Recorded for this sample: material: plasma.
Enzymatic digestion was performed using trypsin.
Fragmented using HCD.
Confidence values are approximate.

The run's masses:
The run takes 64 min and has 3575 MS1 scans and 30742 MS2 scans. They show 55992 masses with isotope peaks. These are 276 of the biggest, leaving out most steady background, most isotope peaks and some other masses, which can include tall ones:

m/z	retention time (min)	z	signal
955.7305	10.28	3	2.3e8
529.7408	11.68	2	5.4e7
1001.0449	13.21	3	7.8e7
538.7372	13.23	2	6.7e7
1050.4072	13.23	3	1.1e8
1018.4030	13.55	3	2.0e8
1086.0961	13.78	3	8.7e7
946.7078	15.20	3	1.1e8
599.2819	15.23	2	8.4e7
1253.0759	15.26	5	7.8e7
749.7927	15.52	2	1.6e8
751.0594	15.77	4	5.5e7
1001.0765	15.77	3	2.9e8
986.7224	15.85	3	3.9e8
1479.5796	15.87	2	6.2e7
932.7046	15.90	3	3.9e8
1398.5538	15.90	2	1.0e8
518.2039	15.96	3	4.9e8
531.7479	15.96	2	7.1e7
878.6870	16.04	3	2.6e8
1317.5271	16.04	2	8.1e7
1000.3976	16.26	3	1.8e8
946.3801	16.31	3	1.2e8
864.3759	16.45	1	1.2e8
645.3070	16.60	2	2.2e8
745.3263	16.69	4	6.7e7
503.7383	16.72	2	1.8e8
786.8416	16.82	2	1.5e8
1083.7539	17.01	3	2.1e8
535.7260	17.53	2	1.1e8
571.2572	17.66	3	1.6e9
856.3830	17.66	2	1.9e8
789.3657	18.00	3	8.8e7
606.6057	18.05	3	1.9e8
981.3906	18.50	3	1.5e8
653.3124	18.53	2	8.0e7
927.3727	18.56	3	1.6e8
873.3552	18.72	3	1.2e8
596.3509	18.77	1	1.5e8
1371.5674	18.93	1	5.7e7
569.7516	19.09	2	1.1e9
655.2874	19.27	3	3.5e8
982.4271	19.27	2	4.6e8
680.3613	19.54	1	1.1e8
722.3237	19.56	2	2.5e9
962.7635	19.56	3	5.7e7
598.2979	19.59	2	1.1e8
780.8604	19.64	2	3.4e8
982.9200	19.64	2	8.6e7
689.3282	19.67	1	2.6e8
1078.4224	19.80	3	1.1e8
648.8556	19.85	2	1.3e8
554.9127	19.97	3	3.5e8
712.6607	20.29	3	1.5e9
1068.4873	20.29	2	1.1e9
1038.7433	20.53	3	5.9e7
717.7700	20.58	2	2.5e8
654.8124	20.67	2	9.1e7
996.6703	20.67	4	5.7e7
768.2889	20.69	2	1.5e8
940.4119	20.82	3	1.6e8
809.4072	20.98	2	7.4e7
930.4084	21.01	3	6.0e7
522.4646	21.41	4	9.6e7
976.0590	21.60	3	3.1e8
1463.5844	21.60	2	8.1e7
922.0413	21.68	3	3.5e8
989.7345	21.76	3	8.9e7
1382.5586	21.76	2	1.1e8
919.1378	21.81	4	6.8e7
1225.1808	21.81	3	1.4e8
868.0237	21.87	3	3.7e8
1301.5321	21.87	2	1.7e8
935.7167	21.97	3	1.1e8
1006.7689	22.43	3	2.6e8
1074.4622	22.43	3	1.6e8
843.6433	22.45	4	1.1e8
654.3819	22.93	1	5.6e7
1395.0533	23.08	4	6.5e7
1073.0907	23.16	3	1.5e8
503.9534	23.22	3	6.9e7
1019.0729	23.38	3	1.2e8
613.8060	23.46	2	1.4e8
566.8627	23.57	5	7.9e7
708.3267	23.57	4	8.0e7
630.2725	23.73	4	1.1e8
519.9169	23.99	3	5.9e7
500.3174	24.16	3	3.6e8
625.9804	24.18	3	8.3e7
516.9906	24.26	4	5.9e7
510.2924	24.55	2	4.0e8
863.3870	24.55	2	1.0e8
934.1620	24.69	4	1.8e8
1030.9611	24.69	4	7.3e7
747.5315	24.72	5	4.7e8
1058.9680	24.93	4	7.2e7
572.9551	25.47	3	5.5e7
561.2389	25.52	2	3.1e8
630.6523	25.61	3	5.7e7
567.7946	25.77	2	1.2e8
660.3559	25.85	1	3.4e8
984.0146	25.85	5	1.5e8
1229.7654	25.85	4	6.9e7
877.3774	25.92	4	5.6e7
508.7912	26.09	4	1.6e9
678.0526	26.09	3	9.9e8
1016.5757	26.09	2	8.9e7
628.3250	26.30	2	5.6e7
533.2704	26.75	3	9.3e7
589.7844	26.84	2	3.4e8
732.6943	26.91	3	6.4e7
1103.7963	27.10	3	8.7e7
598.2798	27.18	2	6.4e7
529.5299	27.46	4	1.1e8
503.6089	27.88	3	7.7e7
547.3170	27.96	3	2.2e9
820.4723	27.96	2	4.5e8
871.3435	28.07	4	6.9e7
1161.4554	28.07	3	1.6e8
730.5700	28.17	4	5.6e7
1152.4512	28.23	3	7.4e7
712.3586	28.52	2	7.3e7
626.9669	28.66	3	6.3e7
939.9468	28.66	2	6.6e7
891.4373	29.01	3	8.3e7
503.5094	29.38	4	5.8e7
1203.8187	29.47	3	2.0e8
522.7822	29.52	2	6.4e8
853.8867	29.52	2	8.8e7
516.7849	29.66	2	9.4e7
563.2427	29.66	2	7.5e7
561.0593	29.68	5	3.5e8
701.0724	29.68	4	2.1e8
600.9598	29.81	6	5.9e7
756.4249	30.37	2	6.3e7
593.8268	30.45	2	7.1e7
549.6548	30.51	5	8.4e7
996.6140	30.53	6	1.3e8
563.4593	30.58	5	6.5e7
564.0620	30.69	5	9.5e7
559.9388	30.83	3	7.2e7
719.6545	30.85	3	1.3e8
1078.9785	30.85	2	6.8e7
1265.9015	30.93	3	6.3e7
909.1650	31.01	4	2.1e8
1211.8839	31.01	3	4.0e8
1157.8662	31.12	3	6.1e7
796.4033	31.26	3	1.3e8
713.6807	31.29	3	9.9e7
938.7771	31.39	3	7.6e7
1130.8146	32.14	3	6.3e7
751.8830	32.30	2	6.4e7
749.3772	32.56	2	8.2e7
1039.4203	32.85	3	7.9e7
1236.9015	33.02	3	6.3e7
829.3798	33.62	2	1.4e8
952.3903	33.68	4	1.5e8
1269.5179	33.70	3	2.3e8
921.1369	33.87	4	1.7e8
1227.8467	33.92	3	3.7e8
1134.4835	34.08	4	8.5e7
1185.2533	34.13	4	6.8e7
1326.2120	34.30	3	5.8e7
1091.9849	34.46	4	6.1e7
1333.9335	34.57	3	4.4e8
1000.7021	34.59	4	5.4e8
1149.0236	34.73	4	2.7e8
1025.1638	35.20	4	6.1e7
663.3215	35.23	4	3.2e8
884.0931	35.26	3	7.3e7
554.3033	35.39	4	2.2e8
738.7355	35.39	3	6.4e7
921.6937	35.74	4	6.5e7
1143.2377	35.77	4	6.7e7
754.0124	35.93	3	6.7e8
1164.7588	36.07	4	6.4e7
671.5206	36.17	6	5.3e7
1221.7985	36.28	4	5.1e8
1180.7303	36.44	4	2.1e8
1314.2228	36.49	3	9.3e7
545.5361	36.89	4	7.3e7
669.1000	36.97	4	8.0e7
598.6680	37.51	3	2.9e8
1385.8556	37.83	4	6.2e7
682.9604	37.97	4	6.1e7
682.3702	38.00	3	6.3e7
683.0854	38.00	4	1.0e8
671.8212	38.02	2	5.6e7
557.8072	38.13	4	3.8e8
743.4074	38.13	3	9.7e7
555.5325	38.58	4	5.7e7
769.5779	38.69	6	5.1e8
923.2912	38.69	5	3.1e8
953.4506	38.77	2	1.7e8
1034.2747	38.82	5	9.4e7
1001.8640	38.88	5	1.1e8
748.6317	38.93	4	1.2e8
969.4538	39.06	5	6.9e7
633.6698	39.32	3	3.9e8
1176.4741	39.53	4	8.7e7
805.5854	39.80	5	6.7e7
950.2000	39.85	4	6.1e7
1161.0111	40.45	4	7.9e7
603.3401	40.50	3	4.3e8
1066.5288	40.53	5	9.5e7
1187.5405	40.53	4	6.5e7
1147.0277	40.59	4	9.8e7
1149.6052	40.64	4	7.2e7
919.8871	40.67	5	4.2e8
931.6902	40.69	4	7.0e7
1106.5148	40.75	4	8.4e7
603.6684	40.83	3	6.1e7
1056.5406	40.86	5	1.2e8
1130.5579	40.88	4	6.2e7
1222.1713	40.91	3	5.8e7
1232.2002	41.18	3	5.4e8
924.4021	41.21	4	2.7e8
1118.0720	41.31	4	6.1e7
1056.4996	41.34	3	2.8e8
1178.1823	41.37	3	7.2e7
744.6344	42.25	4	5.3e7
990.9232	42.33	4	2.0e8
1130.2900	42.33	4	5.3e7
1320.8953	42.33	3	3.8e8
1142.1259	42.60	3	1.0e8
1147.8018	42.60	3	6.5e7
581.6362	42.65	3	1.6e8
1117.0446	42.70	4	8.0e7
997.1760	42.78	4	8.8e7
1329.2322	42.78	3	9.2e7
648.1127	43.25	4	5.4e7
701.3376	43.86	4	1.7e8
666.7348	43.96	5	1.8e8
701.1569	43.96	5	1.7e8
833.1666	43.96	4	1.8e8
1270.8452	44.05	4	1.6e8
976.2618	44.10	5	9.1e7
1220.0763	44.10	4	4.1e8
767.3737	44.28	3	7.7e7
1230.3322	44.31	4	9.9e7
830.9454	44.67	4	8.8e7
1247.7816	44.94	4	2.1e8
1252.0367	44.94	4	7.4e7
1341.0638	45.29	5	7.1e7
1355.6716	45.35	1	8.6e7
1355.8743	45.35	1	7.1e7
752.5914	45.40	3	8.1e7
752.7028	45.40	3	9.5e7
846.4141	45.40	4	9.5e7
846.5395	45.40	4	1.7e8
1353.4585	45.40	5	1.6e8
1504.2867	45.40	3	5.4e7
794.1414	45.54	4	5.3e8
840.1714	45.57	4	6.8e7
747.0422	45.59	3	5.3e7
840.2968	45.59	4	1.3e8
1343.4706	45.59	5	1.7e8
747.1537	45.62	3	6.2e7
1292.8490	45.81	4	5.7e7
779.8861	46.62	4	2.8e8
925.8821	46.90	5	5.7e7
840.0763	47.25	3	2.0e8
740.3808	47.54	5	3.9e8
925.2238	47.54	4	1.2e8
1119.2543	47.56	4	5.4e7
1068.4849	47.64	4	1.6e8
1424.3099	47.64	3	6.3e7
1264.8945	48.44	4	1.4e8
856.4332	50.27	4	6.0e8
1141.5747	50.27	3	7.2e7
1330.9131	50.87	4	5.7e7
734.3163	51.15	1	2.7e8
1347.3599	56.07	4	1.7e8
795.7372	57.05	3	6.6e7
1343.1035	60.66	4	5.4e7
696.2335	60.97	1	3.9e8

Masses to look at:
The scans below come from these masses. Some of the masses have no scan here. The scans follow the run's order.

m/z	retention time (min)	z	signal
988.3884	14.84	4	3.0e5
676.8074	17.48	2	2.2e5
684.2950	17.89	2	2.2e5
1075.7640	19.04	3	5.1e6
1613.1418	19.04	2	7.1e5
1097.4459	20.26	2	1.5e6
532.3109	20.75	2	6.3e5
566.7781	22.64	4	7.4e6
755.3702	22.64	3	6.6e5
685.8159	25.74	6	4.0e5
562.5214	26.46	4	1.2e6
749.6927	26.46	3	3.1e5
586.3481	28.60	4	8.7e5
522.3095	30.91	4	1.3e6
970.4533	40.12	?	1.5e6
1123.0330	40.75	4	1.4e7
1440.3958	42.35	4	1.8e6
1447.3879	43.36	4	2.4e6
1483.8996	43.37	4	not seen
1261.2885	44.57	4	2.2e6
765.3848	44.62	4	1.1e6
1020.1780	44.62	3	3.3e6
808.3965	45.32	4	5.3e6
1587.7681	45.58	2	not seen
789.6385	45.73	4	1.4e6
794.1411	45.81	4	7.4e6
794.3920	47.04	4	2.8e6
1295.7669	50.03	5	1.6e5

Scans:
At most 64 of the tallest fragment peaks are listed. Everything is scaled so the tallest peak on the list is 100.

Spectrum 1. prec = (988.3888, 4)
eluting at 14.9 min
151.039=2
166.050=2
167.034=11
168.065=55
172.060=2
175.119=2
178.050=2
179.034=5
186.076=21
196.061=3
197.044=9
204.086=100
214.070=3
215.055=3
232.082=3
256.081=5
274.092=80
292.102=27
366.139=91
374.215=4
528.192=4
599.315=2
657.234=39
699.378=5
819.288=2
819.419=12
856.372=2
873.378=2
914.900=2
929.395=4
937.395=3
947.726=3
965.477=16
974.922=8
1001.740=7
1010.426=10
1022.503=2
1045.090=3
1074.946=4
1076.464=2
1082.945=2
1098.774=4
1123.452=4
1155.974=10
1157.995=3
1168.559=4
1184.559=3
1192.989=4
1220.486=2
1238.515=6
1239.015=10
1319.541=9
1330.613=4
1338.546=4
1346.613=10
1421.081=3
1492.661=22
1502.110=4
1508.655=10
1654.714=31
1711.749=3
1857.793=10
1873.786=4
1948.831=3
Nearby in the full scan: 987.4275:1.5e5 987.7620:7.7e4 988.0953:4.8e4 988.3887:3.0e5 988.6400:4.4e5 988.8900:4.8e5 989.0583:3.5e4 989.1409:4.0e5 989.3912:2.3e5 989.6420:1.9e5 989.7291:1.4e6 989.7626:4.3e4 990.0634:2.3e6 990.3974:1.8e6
Matched peaks: no ion series assigned
ID: no confident match

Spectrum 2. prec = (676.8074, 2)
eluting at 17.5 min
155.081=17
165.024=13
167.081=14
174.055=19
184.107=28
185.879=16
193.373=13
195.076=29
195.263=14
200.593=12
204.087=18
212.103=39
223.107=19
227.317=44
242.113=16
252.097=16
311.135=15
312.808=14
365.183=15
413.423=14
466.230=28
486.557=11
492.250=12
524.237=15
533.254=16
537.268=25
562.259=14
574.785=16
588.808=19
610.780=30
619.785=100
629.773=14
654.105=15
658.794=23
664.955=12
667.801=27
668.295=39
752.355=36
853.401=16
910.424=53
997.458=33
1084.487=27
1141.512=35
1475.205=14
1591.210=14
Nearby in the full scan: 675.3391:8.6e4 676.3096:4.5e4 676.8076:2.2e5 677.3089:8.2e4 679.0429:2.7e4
Matched peaks: 184.107 a2, 195.076 b2-NH3, 212.103 b2, 242.113 internal SPG, 252.097 b3-NH3, 667.801 p-H2O^2, 668.295 p-NH3^2, 997.458 y11, 1084.487 y12, 1141.512 y13
ID: PNGSAPEGPASPGSQ [40%] or anything else [60%]

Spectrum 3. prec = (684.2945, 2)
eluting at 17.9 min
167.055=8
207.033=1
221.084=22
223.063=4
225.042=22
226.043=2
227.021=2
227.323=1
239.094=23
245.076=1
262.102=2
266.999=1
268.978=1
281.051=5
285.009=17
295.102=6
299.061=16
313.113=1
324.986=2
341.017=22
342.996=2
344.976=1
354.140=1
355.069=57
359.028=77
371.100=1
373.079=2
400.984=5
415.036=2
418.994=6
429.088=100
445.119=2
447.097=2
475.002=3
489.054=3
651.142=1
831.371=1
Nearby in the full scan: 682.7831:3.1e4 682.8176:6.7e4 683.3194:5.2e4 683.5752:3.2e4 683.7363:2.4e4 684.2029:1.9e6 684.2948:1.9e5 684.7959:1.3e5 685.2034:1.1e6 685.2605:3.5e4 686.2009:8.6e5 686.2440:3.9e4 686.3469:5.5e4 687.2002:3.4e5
Matched peaks: 245.076 y2-NH3, 262.102 y2, 354.140 b3-NH3, 831.371 b8
ID: QQNAQGGFSSTQD [60%] or anything else [40%]

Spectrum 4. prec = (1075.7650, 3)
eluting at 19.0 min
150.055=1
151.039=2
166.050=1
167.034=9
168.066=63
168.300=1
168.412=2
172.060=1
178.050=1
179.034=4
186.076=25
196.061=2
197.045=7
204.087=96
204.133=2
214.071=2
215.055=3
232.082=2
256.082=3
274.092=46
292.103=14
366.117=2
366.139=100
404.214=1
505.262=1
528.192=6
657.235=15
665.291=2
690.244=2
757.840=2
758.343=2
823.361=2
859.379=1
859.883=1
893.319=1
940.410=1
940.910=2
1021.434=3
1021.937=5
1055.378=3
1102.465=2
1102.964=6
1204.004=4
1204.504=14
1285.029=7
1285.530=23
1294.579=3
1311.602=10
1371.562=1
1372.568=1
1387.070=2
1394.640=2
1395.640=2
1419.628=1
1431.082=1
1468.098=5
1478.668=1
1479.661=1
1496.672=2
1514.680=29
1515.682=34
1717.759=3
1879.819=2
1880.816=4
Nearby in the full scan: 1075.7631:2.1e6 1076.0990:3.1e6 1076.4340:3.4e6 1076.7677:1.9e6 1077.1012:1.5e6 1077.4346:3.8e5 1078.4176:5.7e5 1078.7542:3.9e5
Matched peaks: 168.066 HexNAc-2H2O oxonium, 186.076 HexNAc-H2O oxonium, 204.087 HexNAc oxonium, 204.133 y2, 274.092 NeuAc-H2O oxonium, 292.103 NeuAc oxonium, 366.139 HexHexNAc oxonium, 404.214 y4, 505.262 y5, 528.192 Hex2HexNAc oxonium, 657.235 HexHexNAcNeuAc oxonium, 665.291 y6, 757.840 Y1^2, 758.343 Y1^2+i, 823.361 y8, 859.379 Y2^2, 859.883 Y2^2+i, 940.410 Y3^2, 940.910 Y3^2+i, 1021.434 Y4^2, 1021.937 Y4^2+i, 1102.465 Y5^2, 1311.602 Y0, 1514.680 Y1, 1515.682 Y1+i, 1717.759 Y2, 1879.819 Y3, 1880.816 Y3+i
ID: FLNN(+1913.68)GTC(+57.02)TAEGK [90%]

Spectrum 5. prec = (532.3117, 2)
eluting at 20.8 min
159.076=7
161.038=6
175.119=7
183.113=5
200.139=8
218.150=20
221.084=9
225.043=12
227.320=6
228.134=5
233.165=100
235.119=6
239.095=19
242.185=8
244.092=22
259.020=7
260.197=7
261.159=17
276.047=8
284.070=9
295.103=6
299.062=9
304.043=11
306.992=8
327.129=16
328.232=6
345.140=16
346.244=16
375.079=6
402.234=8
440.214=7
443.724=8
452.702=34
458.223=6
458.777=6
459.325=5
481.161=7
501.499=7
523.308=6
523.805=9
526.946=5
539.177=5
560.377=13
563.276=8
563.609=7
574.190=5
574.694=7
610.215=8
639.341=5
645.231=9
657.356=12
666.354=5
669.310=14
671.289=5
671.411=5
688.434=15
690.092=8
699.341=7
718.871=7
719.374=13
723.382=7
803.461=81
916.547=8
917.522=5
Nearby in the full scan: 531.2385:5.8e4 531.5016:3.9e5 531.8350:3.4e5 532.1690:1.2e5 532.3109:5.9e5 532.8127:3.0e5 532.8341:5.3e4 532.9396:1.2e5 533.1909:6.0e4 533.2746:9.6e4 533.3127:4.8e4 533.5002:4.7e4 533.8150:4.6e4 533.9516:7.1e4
Matched peaks: 200.139 y2-H2O, 218.150 y2, 233.165 a2, 242.185 internal LK, 244.092 internal DQ, 261.159 b2, 327.129 internal DQT-H2O, 328.232 y3-H2O, 345.140 internal DQT, 346.244 y3, 402.234 y7^2, 458.223 internal IDQT, 458.777 y8^2, 459.325 y4, 523.308 p-H2O^2, 560.377 y5, 671.411 y6-NH3, 688.434 y6, 803.461 y7, 916.547 y8
ID: FIDQTLKAK [99%]

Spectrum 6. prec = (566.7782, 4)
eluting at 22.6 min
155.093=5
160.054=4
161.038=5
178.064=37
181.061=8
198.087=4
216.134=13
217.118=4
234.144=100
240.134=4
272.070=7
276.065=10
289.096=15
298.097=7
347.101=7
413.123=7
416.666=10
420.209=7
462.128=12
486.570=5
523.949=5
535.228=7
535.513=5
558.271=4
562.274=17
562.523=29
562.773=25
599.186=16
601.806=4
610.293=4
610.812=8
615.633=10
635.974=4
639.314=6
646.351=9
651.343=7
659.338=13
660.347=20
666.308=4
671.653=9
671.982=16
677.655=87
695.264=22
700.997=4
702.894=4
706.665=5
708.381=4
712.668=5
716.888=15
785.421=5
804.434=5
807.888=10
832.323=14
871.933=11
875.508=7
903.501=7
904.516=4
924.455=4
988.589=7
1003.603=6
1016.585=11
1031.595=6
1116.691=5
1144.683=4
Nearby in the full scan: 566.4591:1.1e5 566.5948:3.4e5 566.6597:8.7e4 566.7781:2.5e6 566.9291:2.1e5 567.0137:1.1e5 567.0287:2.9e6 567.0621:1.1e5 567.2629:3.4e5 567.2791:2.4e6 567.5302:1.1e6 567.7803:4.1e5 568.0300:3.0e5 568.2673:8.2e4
Matched peaks: 216.134 y2-H2O, 217.118 y2-NH3, 234.144 y2, 272.070 b2-NH3, 276.065 internal C(+57.02)D, 289.096 b2, 298.097 internal HC(+57.02), 347.101 internal C(+57.02)DA, 413.123 internal HC(+57.02)D, 416.666 y7^2, 420.209 y4, 462.128 internal C(+57.02)DAD, 523.949 b14^3, 562.274 p-H2O^4, 562.523 p-NH3^4, 562.773 p-NH3^4+i, 601.806 b11-H2O^2, 610.812 b11^2, 615.633 b16^3, 639.314 b17^3, 651.343 b12-H2O^2, 659.338 y18^3, 660.347 b12^2, 677.655 b18^3, 695.264 y6, 706.665 b19^3, 708.381 b13-NH3^2, 716.888 b13^2, 785.421 b14^2, 832.323 y7, 924.455 y17^2
ID: C(+57.02)QKGFVLRGSSVIHC(+57.02)DADSK [99%]

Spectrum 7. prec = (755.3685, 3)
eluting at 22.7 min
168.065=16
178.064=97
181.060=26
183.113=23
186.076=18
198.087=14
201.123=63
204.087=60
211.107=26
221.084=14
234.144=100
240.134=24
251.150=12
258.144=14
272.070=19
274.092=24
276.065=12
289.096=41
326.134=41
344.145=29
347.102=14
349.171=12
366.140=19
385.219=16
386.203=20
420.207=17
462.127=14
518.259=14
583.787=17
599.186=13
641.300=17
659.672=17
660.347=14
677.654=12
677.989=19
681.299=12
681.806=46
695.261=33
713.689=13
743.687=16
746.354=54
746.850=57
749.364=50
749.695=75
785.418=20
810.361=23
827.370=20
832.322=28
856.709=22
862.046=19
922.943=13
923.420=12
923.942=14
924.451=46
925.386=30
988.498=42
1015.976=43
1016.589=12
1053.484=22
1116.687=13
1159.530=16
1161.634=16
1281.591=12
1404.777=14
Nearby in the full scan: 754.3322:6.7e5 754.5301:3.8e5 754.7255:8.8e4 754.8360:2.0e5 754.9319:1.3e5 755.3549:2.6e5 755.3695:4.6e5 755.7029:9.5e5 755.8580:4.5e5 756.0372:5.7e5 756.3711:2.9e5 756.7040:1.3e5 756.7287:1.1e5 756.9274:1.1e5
Same neutral mass as scan 6, at another charge and at about the same time. The peaks in common include scan 6's b2, b12^2, b14^2, y2, y4, y6, y7 and y17^2.
Matched peaks: 234.144 y2, 272.070 b2-NH3, 289.096 b2, 347.102 internal C(+57.02)DA, 349.171 y3, 420.207 y4, 462.127 internal C(+57.02)DAD, 660.347 b12^2, 695.261 y6, 749.364 p-H2O^3, 749.695 p-NH3^3, 785.418 b14^2, 832.322 y7, 922.943 b16^2, 924.451 y17^2, 988.498 y18^2, 1015.976 b18^2
ID: C(+57.02)QKGFVLRGSSVIHC(+57.02)DADSK [90%]

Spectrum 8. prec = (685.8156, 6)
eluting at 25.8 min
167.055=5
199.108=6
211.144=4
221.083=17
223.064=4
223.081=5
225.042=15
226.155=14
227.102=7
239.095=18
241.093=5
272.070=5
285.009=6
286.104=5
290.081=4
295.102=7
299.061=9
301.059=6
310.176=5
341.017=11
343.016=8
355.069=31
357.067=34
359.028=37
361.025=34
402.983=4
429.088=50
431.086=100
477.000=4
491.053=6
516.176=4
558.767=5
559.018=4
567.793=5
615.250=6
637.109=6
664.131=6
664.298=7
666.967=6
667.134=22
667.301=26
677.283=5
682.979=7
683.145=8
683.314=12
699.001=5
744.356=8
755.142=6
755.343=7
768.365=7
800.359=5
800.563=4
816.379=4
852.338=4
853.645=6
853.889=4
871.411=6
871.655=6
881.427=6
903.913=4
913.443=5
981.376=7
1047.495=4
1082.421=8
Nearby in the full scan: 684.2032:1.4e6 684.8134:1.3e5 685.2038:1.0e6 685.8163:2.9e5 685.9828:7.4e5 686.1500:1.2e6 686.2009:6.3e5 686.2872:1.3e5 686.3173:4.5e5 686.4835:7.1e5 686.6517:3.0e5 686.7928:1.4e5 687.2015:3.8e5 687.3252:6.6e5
Matched peaks: 211.144 b2, 310.176 y2, 666.967 y33^6, 667.134 y33^6+i, 667.301 y33^6+2i, 682.979 p-NH3^6, 683.145 p-NH3^6+i, 683.314 p-NH3^6+2i, 744.356 y17^3, 913.443 y22^3, 1047.495 y16^2
ID: LPEC(+57.02)EADDGC(+57.02)PKPPEIAHGYVEHSVRYQC(+57.02)KNYYK [60%] or anything else [40%]

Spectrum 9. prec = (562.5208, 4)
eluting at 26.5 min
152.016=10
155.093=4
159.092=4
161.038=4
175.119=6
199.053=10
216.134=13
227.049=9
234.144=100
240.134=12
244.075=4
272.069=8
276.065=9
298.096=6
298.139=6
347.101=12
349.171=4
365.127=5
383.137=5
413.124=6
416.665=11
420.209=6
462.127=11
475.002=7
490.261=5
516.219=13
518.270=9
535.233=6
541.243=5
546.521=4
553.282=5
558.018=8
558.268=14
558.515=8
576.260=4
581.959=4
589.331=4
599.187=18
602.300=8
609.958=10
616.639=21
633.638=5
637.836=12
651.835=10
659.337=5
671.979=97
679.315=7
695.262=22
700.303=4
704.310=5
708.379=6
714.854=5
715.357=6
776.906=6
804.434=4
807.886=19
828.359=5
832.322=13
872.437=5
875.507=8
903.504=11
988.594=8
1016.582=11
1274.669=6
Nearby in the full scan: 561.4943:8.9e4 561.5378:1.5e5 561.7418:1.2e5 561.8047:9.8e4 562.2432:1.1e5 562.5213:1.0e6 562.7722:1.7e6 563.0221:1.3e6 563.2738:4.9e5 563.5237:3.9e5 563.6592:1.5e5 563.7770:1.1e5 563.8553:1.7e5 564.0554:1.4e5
Compared with scan 7, this peptide measures about 17.03 Da lighter. Recurring here: that scan's y2, y3, y4, y6 and y7. Shifted by that mass, divided by the ion's charge: that scan's b2 to 272.069, b12^2 to 651.835, b14^2 to 776.906.
Matched peaks: 216.134 y2-H2O, 234.144 y2, 240.134 internal Q(-17.03)K, 244.075 a2, 272.069 b2, 276.065 internal C(+57.02)D, 298.096 internal HC(+57.02), 347.101 internal C(+57.02)DA, 349.171 y3, 383.137 b3-NH3, 413.124 internal HC(+57.02)D, 416.665 y7^2, 420.209 y4, 462.127 internal C(+57.02)DAD, 518.270 b14^3, 535.233 y5, 558.018 p-H2O^4, 558.268 p-NH3^4, 558.515 p-NH3^4+i, 602.300 b11^2, 609.958 b16^3, 616.639 y17^3, 633.638 b17^3, 651.835 b12^2, 659.337 y18^3, 671.979 b18^3, 695.262 y6, 708.379 b13^2, 776.906 b14^2, 832.322 y7
ID: C(+57.02)Q(-17.03)KGFVLRGSSVIHC(+57.02)DADSK [85%] or anything else [15%]

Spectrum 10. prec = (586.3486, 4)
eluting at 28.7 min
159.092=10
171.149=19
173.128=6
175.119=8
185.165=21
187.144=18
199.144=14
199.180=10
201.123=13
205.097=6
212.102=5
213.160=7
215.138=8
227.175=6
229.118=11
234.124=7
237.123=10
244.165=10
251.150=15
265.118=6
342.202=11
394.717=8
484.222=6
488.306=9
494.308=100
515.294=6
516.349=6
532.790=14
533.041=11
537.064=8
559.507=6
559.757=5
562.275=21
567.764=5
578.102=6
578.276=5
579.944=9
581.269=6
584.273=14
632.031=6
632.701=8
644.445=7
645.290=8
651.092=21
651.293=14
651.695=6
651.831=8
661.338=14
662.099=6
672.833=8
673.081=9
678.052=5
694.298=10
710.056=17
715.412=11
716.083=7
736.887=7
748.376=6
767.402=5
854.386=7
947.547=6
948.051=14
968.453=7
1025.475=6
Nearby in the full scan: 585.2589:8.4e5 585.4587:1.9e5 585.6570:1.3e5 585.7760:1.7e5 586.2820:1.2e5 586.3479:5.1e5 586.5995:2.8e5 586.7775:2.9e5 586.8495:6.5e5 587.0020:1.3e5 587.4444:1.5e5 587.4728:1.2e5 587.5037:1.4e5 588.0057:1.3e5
Matched peaks: 171.149 a2, 199.144 b2, 516.349 y4, 632.031 y16^3, 644.445 y5, 651.831 b11^2, 715.412 y18^3, 736.887 b13^2, 947.547 y16^2
ID: VVLHPNYHQVDIGLIKLKQK [90%]

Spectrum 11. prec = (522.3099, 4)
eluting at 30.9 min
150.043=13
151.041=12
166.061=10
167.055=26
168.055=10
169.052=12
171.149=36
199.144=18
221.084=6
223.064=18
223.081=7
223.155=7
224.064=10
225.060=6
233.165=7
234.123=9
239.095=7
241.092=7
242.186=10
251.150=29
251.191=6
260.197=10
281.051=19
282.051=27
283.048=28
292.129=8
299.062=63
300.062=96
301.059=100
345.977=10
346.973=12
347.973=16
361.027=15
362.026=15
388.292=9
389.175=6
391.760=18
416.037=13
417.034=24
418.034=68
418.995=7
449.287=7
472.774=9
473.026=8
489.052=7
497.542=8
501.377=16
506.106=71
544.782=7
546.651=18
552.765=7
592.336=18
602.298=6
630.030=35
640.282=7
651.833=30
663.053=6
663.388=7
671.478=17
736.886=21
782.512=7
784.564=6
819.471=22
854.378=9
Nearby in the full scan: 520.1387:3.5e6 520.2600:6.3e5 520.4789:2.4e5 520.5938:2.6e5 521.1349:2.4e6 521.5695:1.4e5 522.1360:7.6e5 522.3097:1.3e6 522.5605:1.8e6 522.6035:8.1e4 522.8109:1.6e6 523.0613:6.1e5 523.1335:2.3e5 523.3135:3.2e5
Against scan 10, this peptide measures about 256.15 Da lighter. Recurring here: scan 10's b2, b11^2 and b13^2. Moved by the same mass, divided by the ion's charge: that scan's y4 to 260.197 (y2 here), y5 to 388.292 (y3 here), y16^2 to 819.471 (y14^2 here), y16^3 to 546.651 (y14^3 here), y18^3 to 630.030 (y16^3 here).
Matched peaks: 171.149 a2, 199.144 b2, 242.186 y2-H2O, 251.191 y4^2, 260.197 y2, 388.292 y3, 449.287 b4, 472.774 y16^4, 473.026 y16^4+i, 497.542 y17^4, 501.377 y4, 544.782 b9^2, 546.651 y14^3, 592.336 y15^3, 630.030 y16^3, 640.282 internal PNYHQ, 651.833 b11^2, 663.053 y17^3, 663.388 y17^3+i, 671.478 y6, 736.886 b13^2, 784.564 y7, 819.471 y14^2
ID: VVLHPNYHQVDIGLIKLK [99%]

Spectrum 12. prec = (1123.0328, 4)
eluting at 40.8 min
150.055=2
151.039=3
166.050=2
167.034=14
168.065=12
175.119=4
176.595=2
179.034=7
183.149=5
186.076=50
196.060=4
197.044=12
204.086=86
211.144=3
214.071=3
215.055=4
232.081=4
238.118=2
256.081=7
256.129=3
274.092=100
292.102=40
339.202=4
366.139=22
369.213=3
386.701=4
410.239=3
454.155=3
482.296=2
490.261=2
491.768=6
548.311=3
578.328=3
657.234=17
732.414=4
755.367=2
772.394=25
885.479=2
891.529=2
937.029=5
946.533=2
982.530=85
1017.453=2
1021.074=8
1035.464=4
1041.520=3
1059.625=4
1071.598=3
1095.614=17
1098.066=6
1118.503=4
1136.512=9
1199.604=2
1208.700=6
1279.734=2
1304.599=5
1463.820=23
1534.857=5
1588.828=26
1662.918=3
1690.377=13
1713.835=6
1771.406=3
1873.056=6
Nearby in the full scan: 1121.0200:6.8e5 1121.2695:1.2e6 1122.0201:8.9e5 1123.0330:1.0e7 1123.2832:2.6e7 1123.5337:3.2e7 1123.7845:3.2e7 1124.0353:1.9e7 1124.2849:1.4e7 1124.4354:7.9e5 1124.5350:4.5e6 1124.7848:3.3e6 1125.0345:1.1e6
Matched peaks: no ion series assigned
ID: no reliable match

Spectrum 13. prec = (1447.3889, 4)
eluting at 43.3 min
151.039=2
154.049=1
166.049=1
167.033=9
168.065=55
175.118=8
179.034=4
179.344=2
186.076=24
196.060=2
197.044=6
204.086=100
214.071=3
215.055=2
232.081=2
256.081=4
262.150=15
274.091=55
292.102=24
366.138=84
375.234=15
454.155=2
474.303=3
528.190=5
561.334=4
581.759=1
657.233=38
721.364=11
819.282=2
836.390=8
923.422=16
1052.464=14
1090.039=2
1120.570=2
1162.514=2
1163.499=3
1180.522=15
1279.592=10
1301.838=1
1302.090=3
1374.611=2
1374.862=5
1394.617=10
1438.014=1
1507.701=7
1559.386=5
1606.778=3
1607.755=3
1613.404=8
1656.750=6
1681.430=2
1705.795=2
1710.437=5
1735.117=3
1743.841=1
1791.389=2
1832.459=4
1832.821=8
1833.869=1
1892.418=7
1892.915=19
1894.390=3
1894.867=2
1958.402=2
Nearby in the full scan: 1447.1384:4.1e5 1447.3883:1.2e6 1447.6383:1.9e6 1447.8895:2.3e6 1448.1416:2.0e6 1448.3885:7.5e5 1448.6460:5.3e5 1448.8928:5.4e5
Matched peaks: no ion series assigned
ID: no reliable match

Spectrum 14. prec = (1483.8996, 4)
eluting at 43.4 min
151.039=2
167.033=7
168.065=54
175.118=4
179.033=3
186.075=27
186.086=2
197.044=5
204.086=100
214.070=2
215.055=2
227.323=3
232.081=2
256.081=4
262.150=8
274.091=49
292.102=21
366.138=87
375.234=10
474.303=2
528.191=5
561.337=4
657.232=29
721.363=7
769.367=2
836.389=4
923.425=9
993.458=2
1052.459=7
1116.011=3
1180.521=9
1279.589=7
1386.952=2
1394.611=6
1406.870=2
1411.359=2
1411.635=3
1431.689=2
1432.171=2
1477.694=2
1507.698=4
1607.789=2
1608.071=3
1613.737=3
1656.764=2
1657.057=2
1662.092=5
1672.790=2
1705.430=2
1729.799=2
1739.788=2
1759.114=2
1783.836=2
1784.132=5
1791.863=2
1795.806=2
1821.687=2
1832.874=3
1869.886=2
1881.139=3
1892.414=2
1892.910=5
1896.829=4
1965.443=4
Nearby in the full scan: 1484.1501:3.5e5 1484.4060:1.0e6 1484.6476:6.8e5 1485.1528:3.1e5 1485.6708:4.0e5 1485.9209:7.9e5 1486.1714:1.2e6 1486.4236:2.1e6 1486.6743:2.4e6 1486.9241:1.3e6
Matched peaks: 168.065 HexNAc-2H2O oxonium, 175.118 y1, 186.075 HexNAc-H2O oxonium, 204.086 HexNAc oxonium, 262.150 y2, 274.091 NeuAc-H2O oxonium, 292.102 NeuAc oxonium, 366.138 HexHexNAc oxonium, 375.234 y3, 474.303 y4, 528.191 Hex2HexNAc oxonium, 561.337 y5, 657.232 HexHexNAcNeuAc oxonium, 721.363 y6, 836.389 y7, 923.425 y8, 1052.459 y9, 1180.521 y10, 1279.589 y11, 1394.611 y12, 1507.698 y13, 1892.414 Y1^2, 1892.910 Y1^2+i, 1965.443 Y1+Fuc^2
ID: IADAHLDRVEN(+2350.83)TTVYYLVLDVQESDC(+57.02)SVLSR selected as M+1 [90%]

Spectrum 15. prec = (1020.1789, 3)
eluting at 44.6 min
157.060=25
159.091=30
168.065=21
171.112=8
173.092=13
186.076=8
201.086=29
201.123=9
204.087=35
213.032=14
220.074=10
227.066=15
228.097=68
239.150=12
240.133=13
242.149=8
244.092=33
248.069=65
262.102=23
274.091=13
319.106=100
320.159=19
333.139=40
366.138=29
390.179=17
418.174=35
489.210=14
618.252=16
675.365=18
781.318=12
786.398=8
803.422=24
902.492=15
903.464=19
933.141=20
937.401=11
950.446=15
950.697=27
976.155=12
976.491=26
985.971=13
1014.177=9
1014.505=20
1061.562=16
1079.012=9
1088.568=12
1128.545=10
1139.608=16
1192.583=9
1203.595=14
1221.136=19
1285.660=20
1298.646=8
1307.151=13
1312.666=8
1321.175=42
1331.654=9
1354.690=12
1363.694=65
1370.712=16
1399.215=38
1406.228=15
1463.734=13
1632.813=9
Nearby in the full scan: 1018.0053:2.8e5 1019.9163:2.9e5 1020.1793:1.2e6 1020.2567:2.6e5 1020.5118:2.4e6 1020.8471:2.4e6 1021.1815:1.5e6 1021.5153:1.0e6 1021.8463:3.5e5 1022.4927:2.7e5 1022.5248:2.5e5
Matched peaks: 159.091 imm W, 171.112 internal AV, 173.092 internal AE-CO, 201.086 internal AE, 201.123 internal VT, 220.074 a2, 242.149 internal IQ, 244.092 y2-H2O, 248.069 b2, 262.102 y2, 319.106 b3, 320.159 internal YGV, 333.139 y3, 390.179 a4, 418.174 b4, 489.210 b5, 618.252 b6, 675.365 y6, 781.318 b7, 786.398 y7-NH3, 803.422 y7, 902.492 y8, 937.401 b9, 985.971 b18^2, 1014.177 p-H2O^3, 1014.505 p-NH3^3, 1061.562 y18^2, 1079.012 b19^2, 1088.568 y9, 1128.545 b20^2, 1139.608 y20^2, 1192.583 b21^2, 1203.595 y10, 1221.136 y21^2, 1285.660 y22^2, 1298.646 b23-NH3^2, 1307.151 b23^2, 1312.666 y23-NH3^2, 1321.175 y23^2, 1331.654 y11, 1354.690 b24-H2O^2, 1363.694 b24^2, 1370.712 y24^2, 1399.215 b25^2, 1406.228 y25^2, 1463.734 b26^2, 1632.813 y14
ID: SC(+57.02)AVAEYGVYVKVTSIQDWVQKTIAEN [99%]

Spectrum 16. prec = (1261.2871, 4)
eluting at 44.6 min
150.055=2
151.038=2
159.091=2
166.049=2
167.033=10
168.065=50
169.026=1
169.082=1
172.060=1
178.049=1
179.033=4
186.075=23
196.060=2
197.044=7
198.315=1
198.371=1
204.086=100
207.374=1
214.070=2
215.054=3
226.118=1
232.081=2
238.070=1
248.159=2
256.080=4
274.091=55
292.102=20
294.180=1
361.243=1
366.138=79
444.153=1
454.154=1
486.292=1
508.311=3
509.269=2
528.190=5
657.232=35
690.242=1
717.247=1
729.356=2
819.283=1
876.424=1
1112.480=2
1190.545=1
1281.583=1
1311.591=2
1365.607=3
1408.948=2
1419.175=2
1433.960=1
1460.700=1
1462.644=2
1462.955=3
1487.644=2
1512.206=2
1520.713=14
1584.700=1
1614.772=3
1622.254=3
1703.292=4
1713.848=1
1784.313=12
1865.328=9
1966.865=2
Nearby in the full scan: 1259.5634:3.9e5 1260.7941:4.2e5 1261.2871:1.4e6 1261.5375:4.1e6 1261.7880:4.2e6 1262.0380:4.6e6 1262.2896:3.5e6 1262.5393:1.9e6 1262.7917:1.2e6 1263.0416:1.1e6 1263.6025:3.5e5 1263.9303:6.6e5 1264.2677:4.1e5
Matched peaks: 159.091 imm W, 168.065 HexNAc-2H2O oxonium, 186.075 HexNAc-H2O oxonium, 204.086 HexNAc oxonium, 248.159 y2, 274.091 NeuAc-H2O oxonium, 292.102 NeuAc oxonium, 361.243 y3, 366.138 HexHexNAc oxonium, 508.311 y4, 528.190 Hex2HexNAc oxonium, 657.232 HexHexNAcNeuAc oxonium, 1419.175 Y0^2, 1460.700 y12-NH3, 1520.713 Y1^2, 1614.772 y13, 1622.254 Y2^2, 1703.292 Y3^2, 1713.848 y14, 1784.313 Y4^2, 1865.328 Y5^2
ID: WN(+2204.77)ITMESYVVHTNYDEYAIFLTK [90%]

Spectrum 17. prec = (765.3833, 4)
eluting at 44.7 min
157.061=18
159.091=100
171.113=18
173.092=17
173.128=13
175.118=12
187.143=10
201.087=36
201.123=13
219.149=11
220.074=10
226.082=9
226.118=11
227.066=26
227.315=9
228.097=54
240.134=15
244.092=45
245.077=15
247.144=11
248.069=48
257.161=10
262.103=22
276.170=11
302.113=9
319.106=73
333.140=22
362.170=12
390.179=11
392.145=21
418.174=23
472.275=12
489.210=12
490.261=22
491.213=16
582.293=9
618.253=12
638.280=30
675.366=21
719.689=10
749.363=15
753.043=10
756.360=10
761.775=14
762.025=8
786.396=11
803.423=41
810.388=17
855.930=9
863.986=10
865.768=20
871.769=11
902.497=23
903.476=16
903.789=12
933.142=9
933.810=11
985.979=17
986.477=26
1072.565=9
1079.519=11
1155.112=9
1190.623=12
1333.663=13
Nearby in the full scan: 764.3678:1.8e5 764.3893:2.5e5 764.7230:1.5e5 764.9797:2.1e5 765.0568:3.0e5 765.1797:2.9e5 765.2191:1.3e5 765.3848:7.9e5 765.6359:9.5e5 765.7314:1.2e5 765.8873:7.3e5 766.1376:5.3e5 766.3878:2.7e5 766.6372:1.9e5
The same neutral mass as scan 15, at another charge and at about the same time. Recurring here: scan 15's b5, b6, b18^2, y2, y3, y6, y7 and y8.
Matched peaks: 159.091 imm W, 171.113 internal AV, 173.092 internal AE-CO, 173.128 internal VT-CO, 201.087 internal AE, 201.123 internal VT, 220.074 a2, 244.092 y2-H2O, 245.077 y2-NH3, 248.069 b2, 257.161 internal QK, 262.103 y2, 302.113 internal DW, 319.106 b3, 333.140 y3, 390.179 a4, 418.174 b4, 489.210 b5, 618.253 b6, 675.366 y6, 786.396 y7-NH3, 803.423 y7, 871.769 b23^3, 902.497 y8, 933.142 b25^3, 985.979 b18^2, 986.477 b18^2+i
ID: SC(+57.02)AVAEYGVYVKVTSIQDWVQKTIAEN [90%]

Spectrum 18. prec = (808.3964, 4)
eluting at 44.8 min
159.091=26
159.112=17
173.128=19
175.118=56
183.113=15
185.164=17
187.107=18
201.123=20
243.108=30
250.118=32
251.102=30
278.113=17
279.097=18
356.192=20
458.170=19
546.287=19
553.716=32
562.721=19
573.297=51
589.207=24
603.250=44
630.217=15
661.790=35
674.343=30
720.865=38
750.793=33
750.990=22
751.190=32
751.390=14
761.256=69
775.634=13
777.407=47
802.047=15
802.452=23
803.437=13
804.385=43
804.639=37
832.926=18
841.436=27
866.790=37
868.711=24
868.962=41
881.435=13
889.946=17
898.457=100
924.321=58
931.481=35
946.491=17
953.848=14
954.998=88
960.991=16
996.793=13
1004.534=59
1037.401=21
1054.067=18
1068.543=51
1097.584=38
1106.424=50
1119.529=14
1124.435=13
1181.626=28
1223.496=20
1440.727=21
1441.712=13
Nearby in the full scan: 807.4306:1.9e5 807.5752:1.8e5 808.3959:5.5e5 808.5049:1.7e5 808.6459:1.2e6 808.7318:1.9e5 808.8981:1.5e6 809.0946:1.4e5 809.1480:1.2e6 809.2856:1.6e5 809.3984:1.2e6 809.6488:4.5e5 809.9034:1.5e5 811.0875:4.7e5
Matched peaks: 159.112 internal SV-CO, 173.128 internal LS-CO, 175.118 y1, 183.113 internal LS-H2O, 187.107 internal SV, 201.123 internal LS, 243.108 internal NQ, 251.102 internal DY-CO, 279.097 internal DY, 356.192 internal LNQ, 458.170 internal PC(+57.02)AE, 573.297 y5, 674.343 y6, 720.865 y12^2, 761.256 b6, 777.407 y13^2, 832.926 y14-NH3^2, 841.436 y14^2, 889.946 y15-NH3^2, 898.457 y15^2, 924.321 b7, 931.481 y8, 946.491 y16-NH3^2, 954.998 y16^2, 1004.534 y17^2, 1037.401 b8, 1054.067 y18^2, 1068.543 y9, 1097.584 y19^2, 1106.424 b9-H2O, 1124.435 b9, 1181.626 y10, 1223.496 b10, 1440.727 y12
ID: M(+57.02)PC(+57.02)AEDYLSVVLNQLC(+57.02)VLHEKTPVSDR [40%] or MPC(+57.02)AED(+57.02)YLSVVLNQLC(+57.02)VLHEKTPVSDR [25%] or MPC(+57.02)AE(+57.02)DYLSVVLNQLC(+57.02)VLHEKTPVSDR [20%] or anything else [15%]

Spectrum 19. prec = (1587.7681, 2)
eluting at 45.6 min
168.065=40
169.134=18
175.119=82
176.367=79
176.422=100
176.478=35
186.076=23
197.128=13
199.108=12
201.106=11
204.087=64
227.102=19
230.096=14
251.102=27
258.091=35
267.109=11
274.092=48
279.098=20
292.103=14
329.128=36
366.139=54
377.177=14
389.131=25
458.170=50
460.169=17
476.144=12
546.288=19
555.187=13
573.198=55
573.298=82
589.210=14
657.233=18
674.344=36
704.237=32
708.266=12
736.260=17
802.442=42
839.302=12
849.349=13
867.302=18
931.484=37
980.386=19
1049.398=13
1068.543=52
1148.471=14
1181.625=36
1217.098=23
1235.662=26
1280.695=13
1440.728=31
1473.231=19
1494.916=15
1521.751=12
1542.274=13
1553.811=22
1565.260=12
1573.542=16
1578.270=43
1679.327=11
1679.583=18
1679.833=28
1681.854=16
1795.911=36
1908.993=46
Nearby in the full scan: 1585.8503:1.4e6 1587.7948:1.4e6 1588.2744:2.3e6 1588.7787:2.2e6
Matched peaks: 169.134 internal PV-CO, 175.119 y1, 197.128 internal PV, 199.108 internal TP, 201.106 a2, 230.096 internal PC(+57.02)-CO, 251.102 internal DY-CO, 258.091 internal PC(+57.02), 267.109 internal HE, 279.098 internal DY, 329.128 internal PC(+57.02)A, 377.177 y3, 389.131 b3, 458.170 internal PC(+57.02)AE, 460.169 b4, 476.144 internal C(+57.02)AED, 573.198 internal PC(+57.02)AED, 573.298 y5, 589.210 b5, 674.344 y6, 704.237 b6, 736.260 internal PC(+57.02)AEDY, 802.442 y7, 839.302 a7, 867.302 b7, 931.484 y8, 980.386 b8, 1049.398 b9-H2O, 1068.543 y9, 1148.471 b10-H2O, 1181.625 y10, 1235.662 y21^2, 1280.695 y11, 1440.728 y12, 1473.231 y25^2, 1521.751 y26^2, 1553.811 y13, 1578.270 p-H2O^2, 1681.854 y14, 1795.911 y15, 1908.993 y16
ID: MPC(+57.02)AEDYLSVVLNQLC(+57.02)VLHEKTPVSDR selected as M+1 [90%]

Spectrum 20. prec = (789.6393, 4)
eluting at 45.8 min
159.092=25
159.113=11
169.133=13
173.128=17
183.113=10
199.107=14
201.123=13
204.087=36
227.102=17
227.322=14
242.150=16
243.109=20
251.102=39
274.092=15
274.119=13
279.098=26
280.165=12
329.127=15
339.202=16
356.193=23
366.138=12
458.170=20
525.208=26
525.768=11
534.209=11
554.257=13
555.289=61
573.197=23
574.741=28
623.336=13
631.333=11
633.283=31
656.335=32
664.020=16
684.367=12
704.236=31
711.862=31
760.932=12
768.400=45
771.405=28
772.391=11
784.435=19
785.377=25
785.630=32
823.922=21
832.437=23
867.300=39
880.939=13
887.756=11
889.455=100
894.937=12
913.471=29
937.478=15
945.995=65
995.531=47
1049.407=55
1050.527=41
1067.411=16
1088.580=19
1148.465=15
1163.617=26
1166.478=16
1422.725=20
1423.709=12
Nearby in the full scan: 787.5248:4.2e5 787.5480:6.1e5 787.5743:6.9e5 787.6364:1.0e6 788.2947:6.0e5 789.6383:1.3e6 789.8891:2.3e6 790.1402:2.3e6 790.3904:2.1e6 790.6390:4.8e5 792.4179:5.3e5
Matched peaks: 173.128 internal LS-CO, 183.113 internal LS-H2O, 199.107 internal TP, 201.123 internal LS, 242.150 internal QL, 243.109 internal NQ, 251.102 internal DY-CO, 274.119 internal LC(+57.02), 279.098 internal DY, 329.127 internal PC(+57.02)A, 356.193 internal LNQ, 458.170 internal PC(+57.02)AE, 525.768 y9^2, 555.289 y5, 573.197 internal PC(+57.02)AED, 623.336 y11-NH3^2, 656.335 y6, 664.020 y17^3, 704.236 b6, 711.862 y12^2, 768.400 y13^2, 784.435 y7, 785.377 p-NH3^4, 785.630 p-NH3^4+i, 823.922 y14-NH3^2, 832.437 y14^2, 867.300 b7, 880.939 y15-NH3^2, 889.455 y15^2, 913.471 y8, 937.478 y16-NH3^2, 945.995 y16^2, 995.531 y17^2, 1049.407 b9-H2O, 1050.527 y9, 1067.411 b9, 1088.580 y19^2, 1148.465 b10-H2O, 1163.617 y10, 1166.478 b10, 1422.725 y12
ID: MPC(+57.02)AEDYLSVVLNQLC(+57.02)VLHEKTPVSD(-18.01)R [60%] or MPC(+57.02)AEDYLSVVLNQLC(+57.02)VLHEKTPVS(-18.01)DR [30%] or anything else [10%]

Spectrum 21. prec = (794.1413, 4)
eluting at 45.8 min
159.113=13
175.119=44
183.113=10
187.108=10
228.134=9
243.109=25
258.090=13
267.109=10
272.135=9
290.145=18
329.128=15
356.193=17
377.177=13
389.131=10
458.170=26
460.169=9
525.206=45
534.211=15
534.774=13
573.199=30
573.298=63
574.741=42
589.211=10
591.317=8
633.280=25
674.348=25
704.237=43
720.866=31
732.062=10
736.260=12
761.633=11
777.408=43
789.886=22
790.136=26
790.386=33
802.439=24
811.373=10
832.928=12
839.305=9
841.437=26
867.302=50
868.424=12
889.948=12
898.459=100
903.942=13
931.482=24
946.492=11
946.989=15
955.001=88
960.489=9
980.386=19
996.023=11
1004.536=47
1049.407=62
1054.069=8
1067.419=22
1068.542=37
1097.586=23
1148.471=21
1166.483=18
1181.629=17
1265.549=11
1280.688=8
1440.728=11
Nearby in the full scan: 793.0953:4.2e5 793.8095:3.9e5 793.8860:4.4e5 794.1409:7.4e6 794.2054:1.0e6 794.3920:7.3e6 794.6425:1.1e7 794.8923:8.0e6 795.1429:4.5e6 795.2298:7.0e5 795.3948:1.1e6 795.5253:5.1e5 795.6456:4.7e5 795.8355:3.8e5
Matched peaks: 159.113 internal SV-CO, 175.119 y1, 187.108 internal SV, 228.134 internal LN, 243.109 internal NQ, 267.109 internal HE, 272.135 y2-H2O, 290.145 y2, 356.193 internal LNQ, 377.177 y3, 389.131 b3, 460.169 b4, 534.774 y9^2, 573.298 y5, 589.211 b5, 591.317 y10^2, 674.348 y6, 704.237 b6, 720.866 y12^2, 732.062 y19^3, 777.408 y13^2, 789.886 p-NH3^4, 790.136 p-NH3^4+i, 790.386 p-NH3^4+2i, 802.439 y7, 832.928 y14-NH3^2, 839.305 a7, 841.437 y14^2, 867.302 b7, 889.948 y15-NH3^2, 898.459 y15^2, 931.482 y8, 946.492 y16-NH3^2, 946.989 y16-NH3^2+i, 955.001 y16^2, 980.386 b8, 996.023 y17-NH3^2, 1004.536 y17^2, 1049.407 b9-H2O, 1054.069 y18^2, 1067.419 b9, 1068.542 y9, 1097.586 y19^2, 1148.471 b10-H2O, 1166.483 b10, 1181.629 y10, 1265.549 b11, 1280.688 y11, 1440.728 y12
ID: PMC(+57.02)AEDYLSVVLNQLC(+57.02)VLHEKTPVSDR [50%] or MPC(+57.02)AEDYLSVVLNQLC(+57.02)VLHEKTPVSDR [25%] or anything else [25%]

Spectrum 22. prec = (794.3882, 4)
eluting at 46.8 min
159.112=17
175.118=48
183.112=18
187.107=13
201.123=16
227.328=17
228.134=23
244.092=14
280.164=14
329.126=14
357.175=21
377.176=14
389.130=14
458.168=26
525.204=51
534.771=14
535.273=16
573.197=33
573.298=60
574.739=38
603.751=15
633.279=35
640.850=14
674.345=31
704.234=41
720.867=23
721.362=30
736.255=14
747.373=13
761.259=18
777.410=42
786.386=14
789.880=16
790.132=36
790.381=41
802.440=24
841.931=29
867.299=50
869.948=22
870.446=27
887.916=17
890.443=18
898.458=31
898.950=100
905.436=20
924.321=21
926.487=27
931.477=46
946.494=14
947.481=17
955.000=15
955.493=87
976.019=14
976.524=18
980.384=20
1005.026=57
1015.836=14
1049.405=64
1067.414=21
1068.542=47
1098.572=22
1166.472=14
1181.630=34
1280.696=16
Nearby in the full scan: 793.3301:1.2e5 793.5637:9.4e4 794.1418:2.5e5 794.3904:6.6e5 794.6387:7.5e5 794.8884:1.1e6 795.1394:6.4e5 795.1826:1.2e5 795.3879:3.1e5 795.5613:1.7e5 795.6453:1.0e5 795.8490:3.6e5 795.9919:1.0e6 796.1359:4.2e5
Matched peaks: 159.112 internal SV-CO, 175.118 y1, 183.112 internal LS-H2O, 187.107 internal SV, 201.123 internal LS, 228.134 internal LN, 244.092 internal NQ(+0.98), 329.126 internal PC(+57.02)A, 357.175 internal LNQ(+0.98), 377.176 y3, 389.130 b3, 458.168 internal PC(+57.02)AE, 534.771 y9^2, 535.273 y9^2+i, 573.197 internal PC(+57.02)AED, 573.298 y5, 640.850 y11^2, 674.345 y6, 704.234 b6, 720.867 y12^2, 721.362 y12^2+i, 736.255 internal PC(+57.02)AEDY, 777.410 y13^2, 789.880 p-H2O^4, 790.132 p-NH3^4, 790.381 p-NH3^4+i, 802.440 y7, 841.931 y14^2, 867.299 b7, 890.443 y15-NH3^2, 898.950 y15^2, 931.477 y8, 946.494 y16-H2O^2, 955.493 y16^2, 980.384 b8, 1005.026 y17^2, 1049.405 b9-H2O, 1067.414 b9, 1068.542 y9, 1166.472 b10, 1181.630 y10, 1280.696 y11
ID: MPC(+57.02)AEDYLSVVLNQ(+0.98)LC(+57.02)VLHEKTPVSDR [55%] or MPC(+57.02)AEDYLSVVLN(+0.98)QLC(+57.02)VLHEKTPVSDR [40%]

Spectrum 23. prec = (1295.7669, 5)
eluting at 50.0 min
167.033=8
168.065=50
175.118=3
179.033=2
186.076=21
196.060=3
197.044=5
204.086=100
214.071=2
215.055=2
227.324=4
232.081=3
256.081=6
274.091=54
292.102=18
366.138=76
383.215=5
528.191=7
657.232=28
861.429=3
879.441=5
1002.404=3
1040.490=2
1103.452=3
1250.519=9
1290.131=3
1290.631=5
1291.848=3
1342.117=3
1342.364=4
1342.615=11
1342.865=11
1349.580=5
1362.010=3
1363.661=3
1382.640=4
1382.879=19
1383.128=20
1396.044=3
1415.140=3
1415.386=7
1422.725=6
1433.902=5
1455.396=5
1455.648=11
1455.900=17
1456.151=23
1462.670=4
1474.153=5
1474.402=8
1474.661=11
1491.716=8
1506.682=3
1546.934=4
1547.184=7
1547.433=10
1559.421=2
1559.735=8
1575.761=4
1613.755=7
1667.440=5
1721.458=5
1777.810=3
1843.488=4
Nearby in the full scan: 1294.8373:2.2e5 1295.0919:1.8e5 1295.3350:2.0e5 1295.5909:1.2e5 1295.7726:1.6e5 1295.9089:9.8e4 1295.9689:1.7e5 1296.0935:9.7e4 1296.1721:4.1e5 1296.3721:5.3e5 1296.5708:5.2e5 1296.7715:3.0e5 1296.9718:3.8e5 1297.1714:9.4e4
Matched peaks: 168.065 HexNAc-2H2O oxonium, 175.118 y1, 186.076 HexNAc-H2O oxonium, 204.086 HexNAc oxonium, 274.091 NeuAc-H2O oxonium, 292.102 NeuAc oxonium, 366.138 HexHexNAc oxonium, 383.215 y3, 528.191 Hex2HexNAc oxonium, 657.232 HexHexNAcNeuAc oxonium, 1002.404 y8, 1040.490 y27^3, 1103.452 y9, 1250.519 y10, 1290.131 y23^2, 1290.631 b24^2, 1349.580 y11, 1363.661 y24^2, 1462.670 y12, 1491.716 Y1^3, 1559.421 Y2^3, 1575.761 y13, 1667.440 Y4^3, 1721.458 Y5^3, 1777.810 y15
ID: FGHSAVLHN(+2204.77)STMYVFGGFNSLLLSDILVFTSEQC(+57.02)DAHR [90%]

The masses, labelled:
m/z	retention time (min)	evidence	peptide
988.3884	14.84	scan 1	unknown
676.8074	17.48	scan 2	PNGSAPEGPASPGSQ (only a guess)
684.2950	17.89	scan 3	QQNAQGGFSSTQD (uncertain)
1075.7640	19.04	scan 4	FLNN(+1913.68)GTC(+57.02)TAEGK
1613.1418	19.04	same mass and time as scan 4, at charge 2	FLNN(+1913.68)GTC(+57.02)TAEGK
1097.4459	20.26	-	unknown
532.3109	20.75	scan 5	FIDQTLKAK
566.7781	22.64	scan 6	C(+57.02)QKGFVLRGSSVIHC(+57.02)DADSK
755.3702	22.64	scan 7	C(+57.02)QKGFVLRGSSVIHC(+57.02)DADSK
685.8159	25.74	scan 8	LPEC(+57.02)EADDGC(+57.02)PKPPEIAHGYVEHSVRYQC(+57.02)KNYYK (uncertain)
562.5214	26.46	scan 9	C(+57.02)Q(-17.03)KGFVLRGSSVIHC(+57.02)DADSK
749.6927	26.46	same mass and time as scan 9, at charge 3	C(+57.02)Q(-17.03)KGFVLRGSSVIHC(+57.02)DADSK
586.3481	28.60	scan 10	VVLHPNYHQVDIGLIKLKQK
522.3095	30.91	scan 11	VVLHPNYHQVDIGLIKLK
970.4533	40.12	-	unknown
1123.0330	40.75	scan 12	unknown
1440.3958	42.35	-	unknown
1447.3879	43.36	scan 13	unknown
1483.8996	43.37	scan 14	IADAHLDRVEN(+2350.83)TTVYYLVLDVQESDC(+57.02)SVLSR selected as M+1
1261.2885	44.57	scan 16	WN(+2204.77)ITMESYVVHTNYDEYAIFLTK
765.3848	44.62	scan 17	SC(+57.02)AVAEYGVYVKVTSIQDWVQKTIAEN
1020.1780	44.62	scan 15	SC(+57.02)AVAEYGVYVKVTSIQDWVQKTIAEN
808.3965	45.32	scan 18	M(+57.02)PC(+57.02)AEDYLSVVLNQLC(+57.02)VLHEKTPVSDR (site uncertain)
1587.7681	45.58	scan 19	MPC(+57.02)AEDYLSVVLNQLC(+57.02)VLHEKTPVSDR selected as M+1
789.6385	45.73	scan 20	MPC(+57.02)AEDYLSVVLNQLC(+57.02)VLHEKTPVSD(-18.01)R (site uncertain)
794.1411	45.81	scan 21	PMC(+57.02)AEDYLSVVLNQLC(+57.02)VLHEKTPVSDR (only a guess)
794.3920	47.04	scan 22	MPC(+57.02)AEDYLSVVLNQ(+0.98)LC(+57.02)VLHEKTPVSDR (site uncertain)
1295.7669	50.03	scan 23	FGHSAVLHN(+2204.77)STMYVFGGFNSLLLSDILVFTSEQC(+57.02)DAHR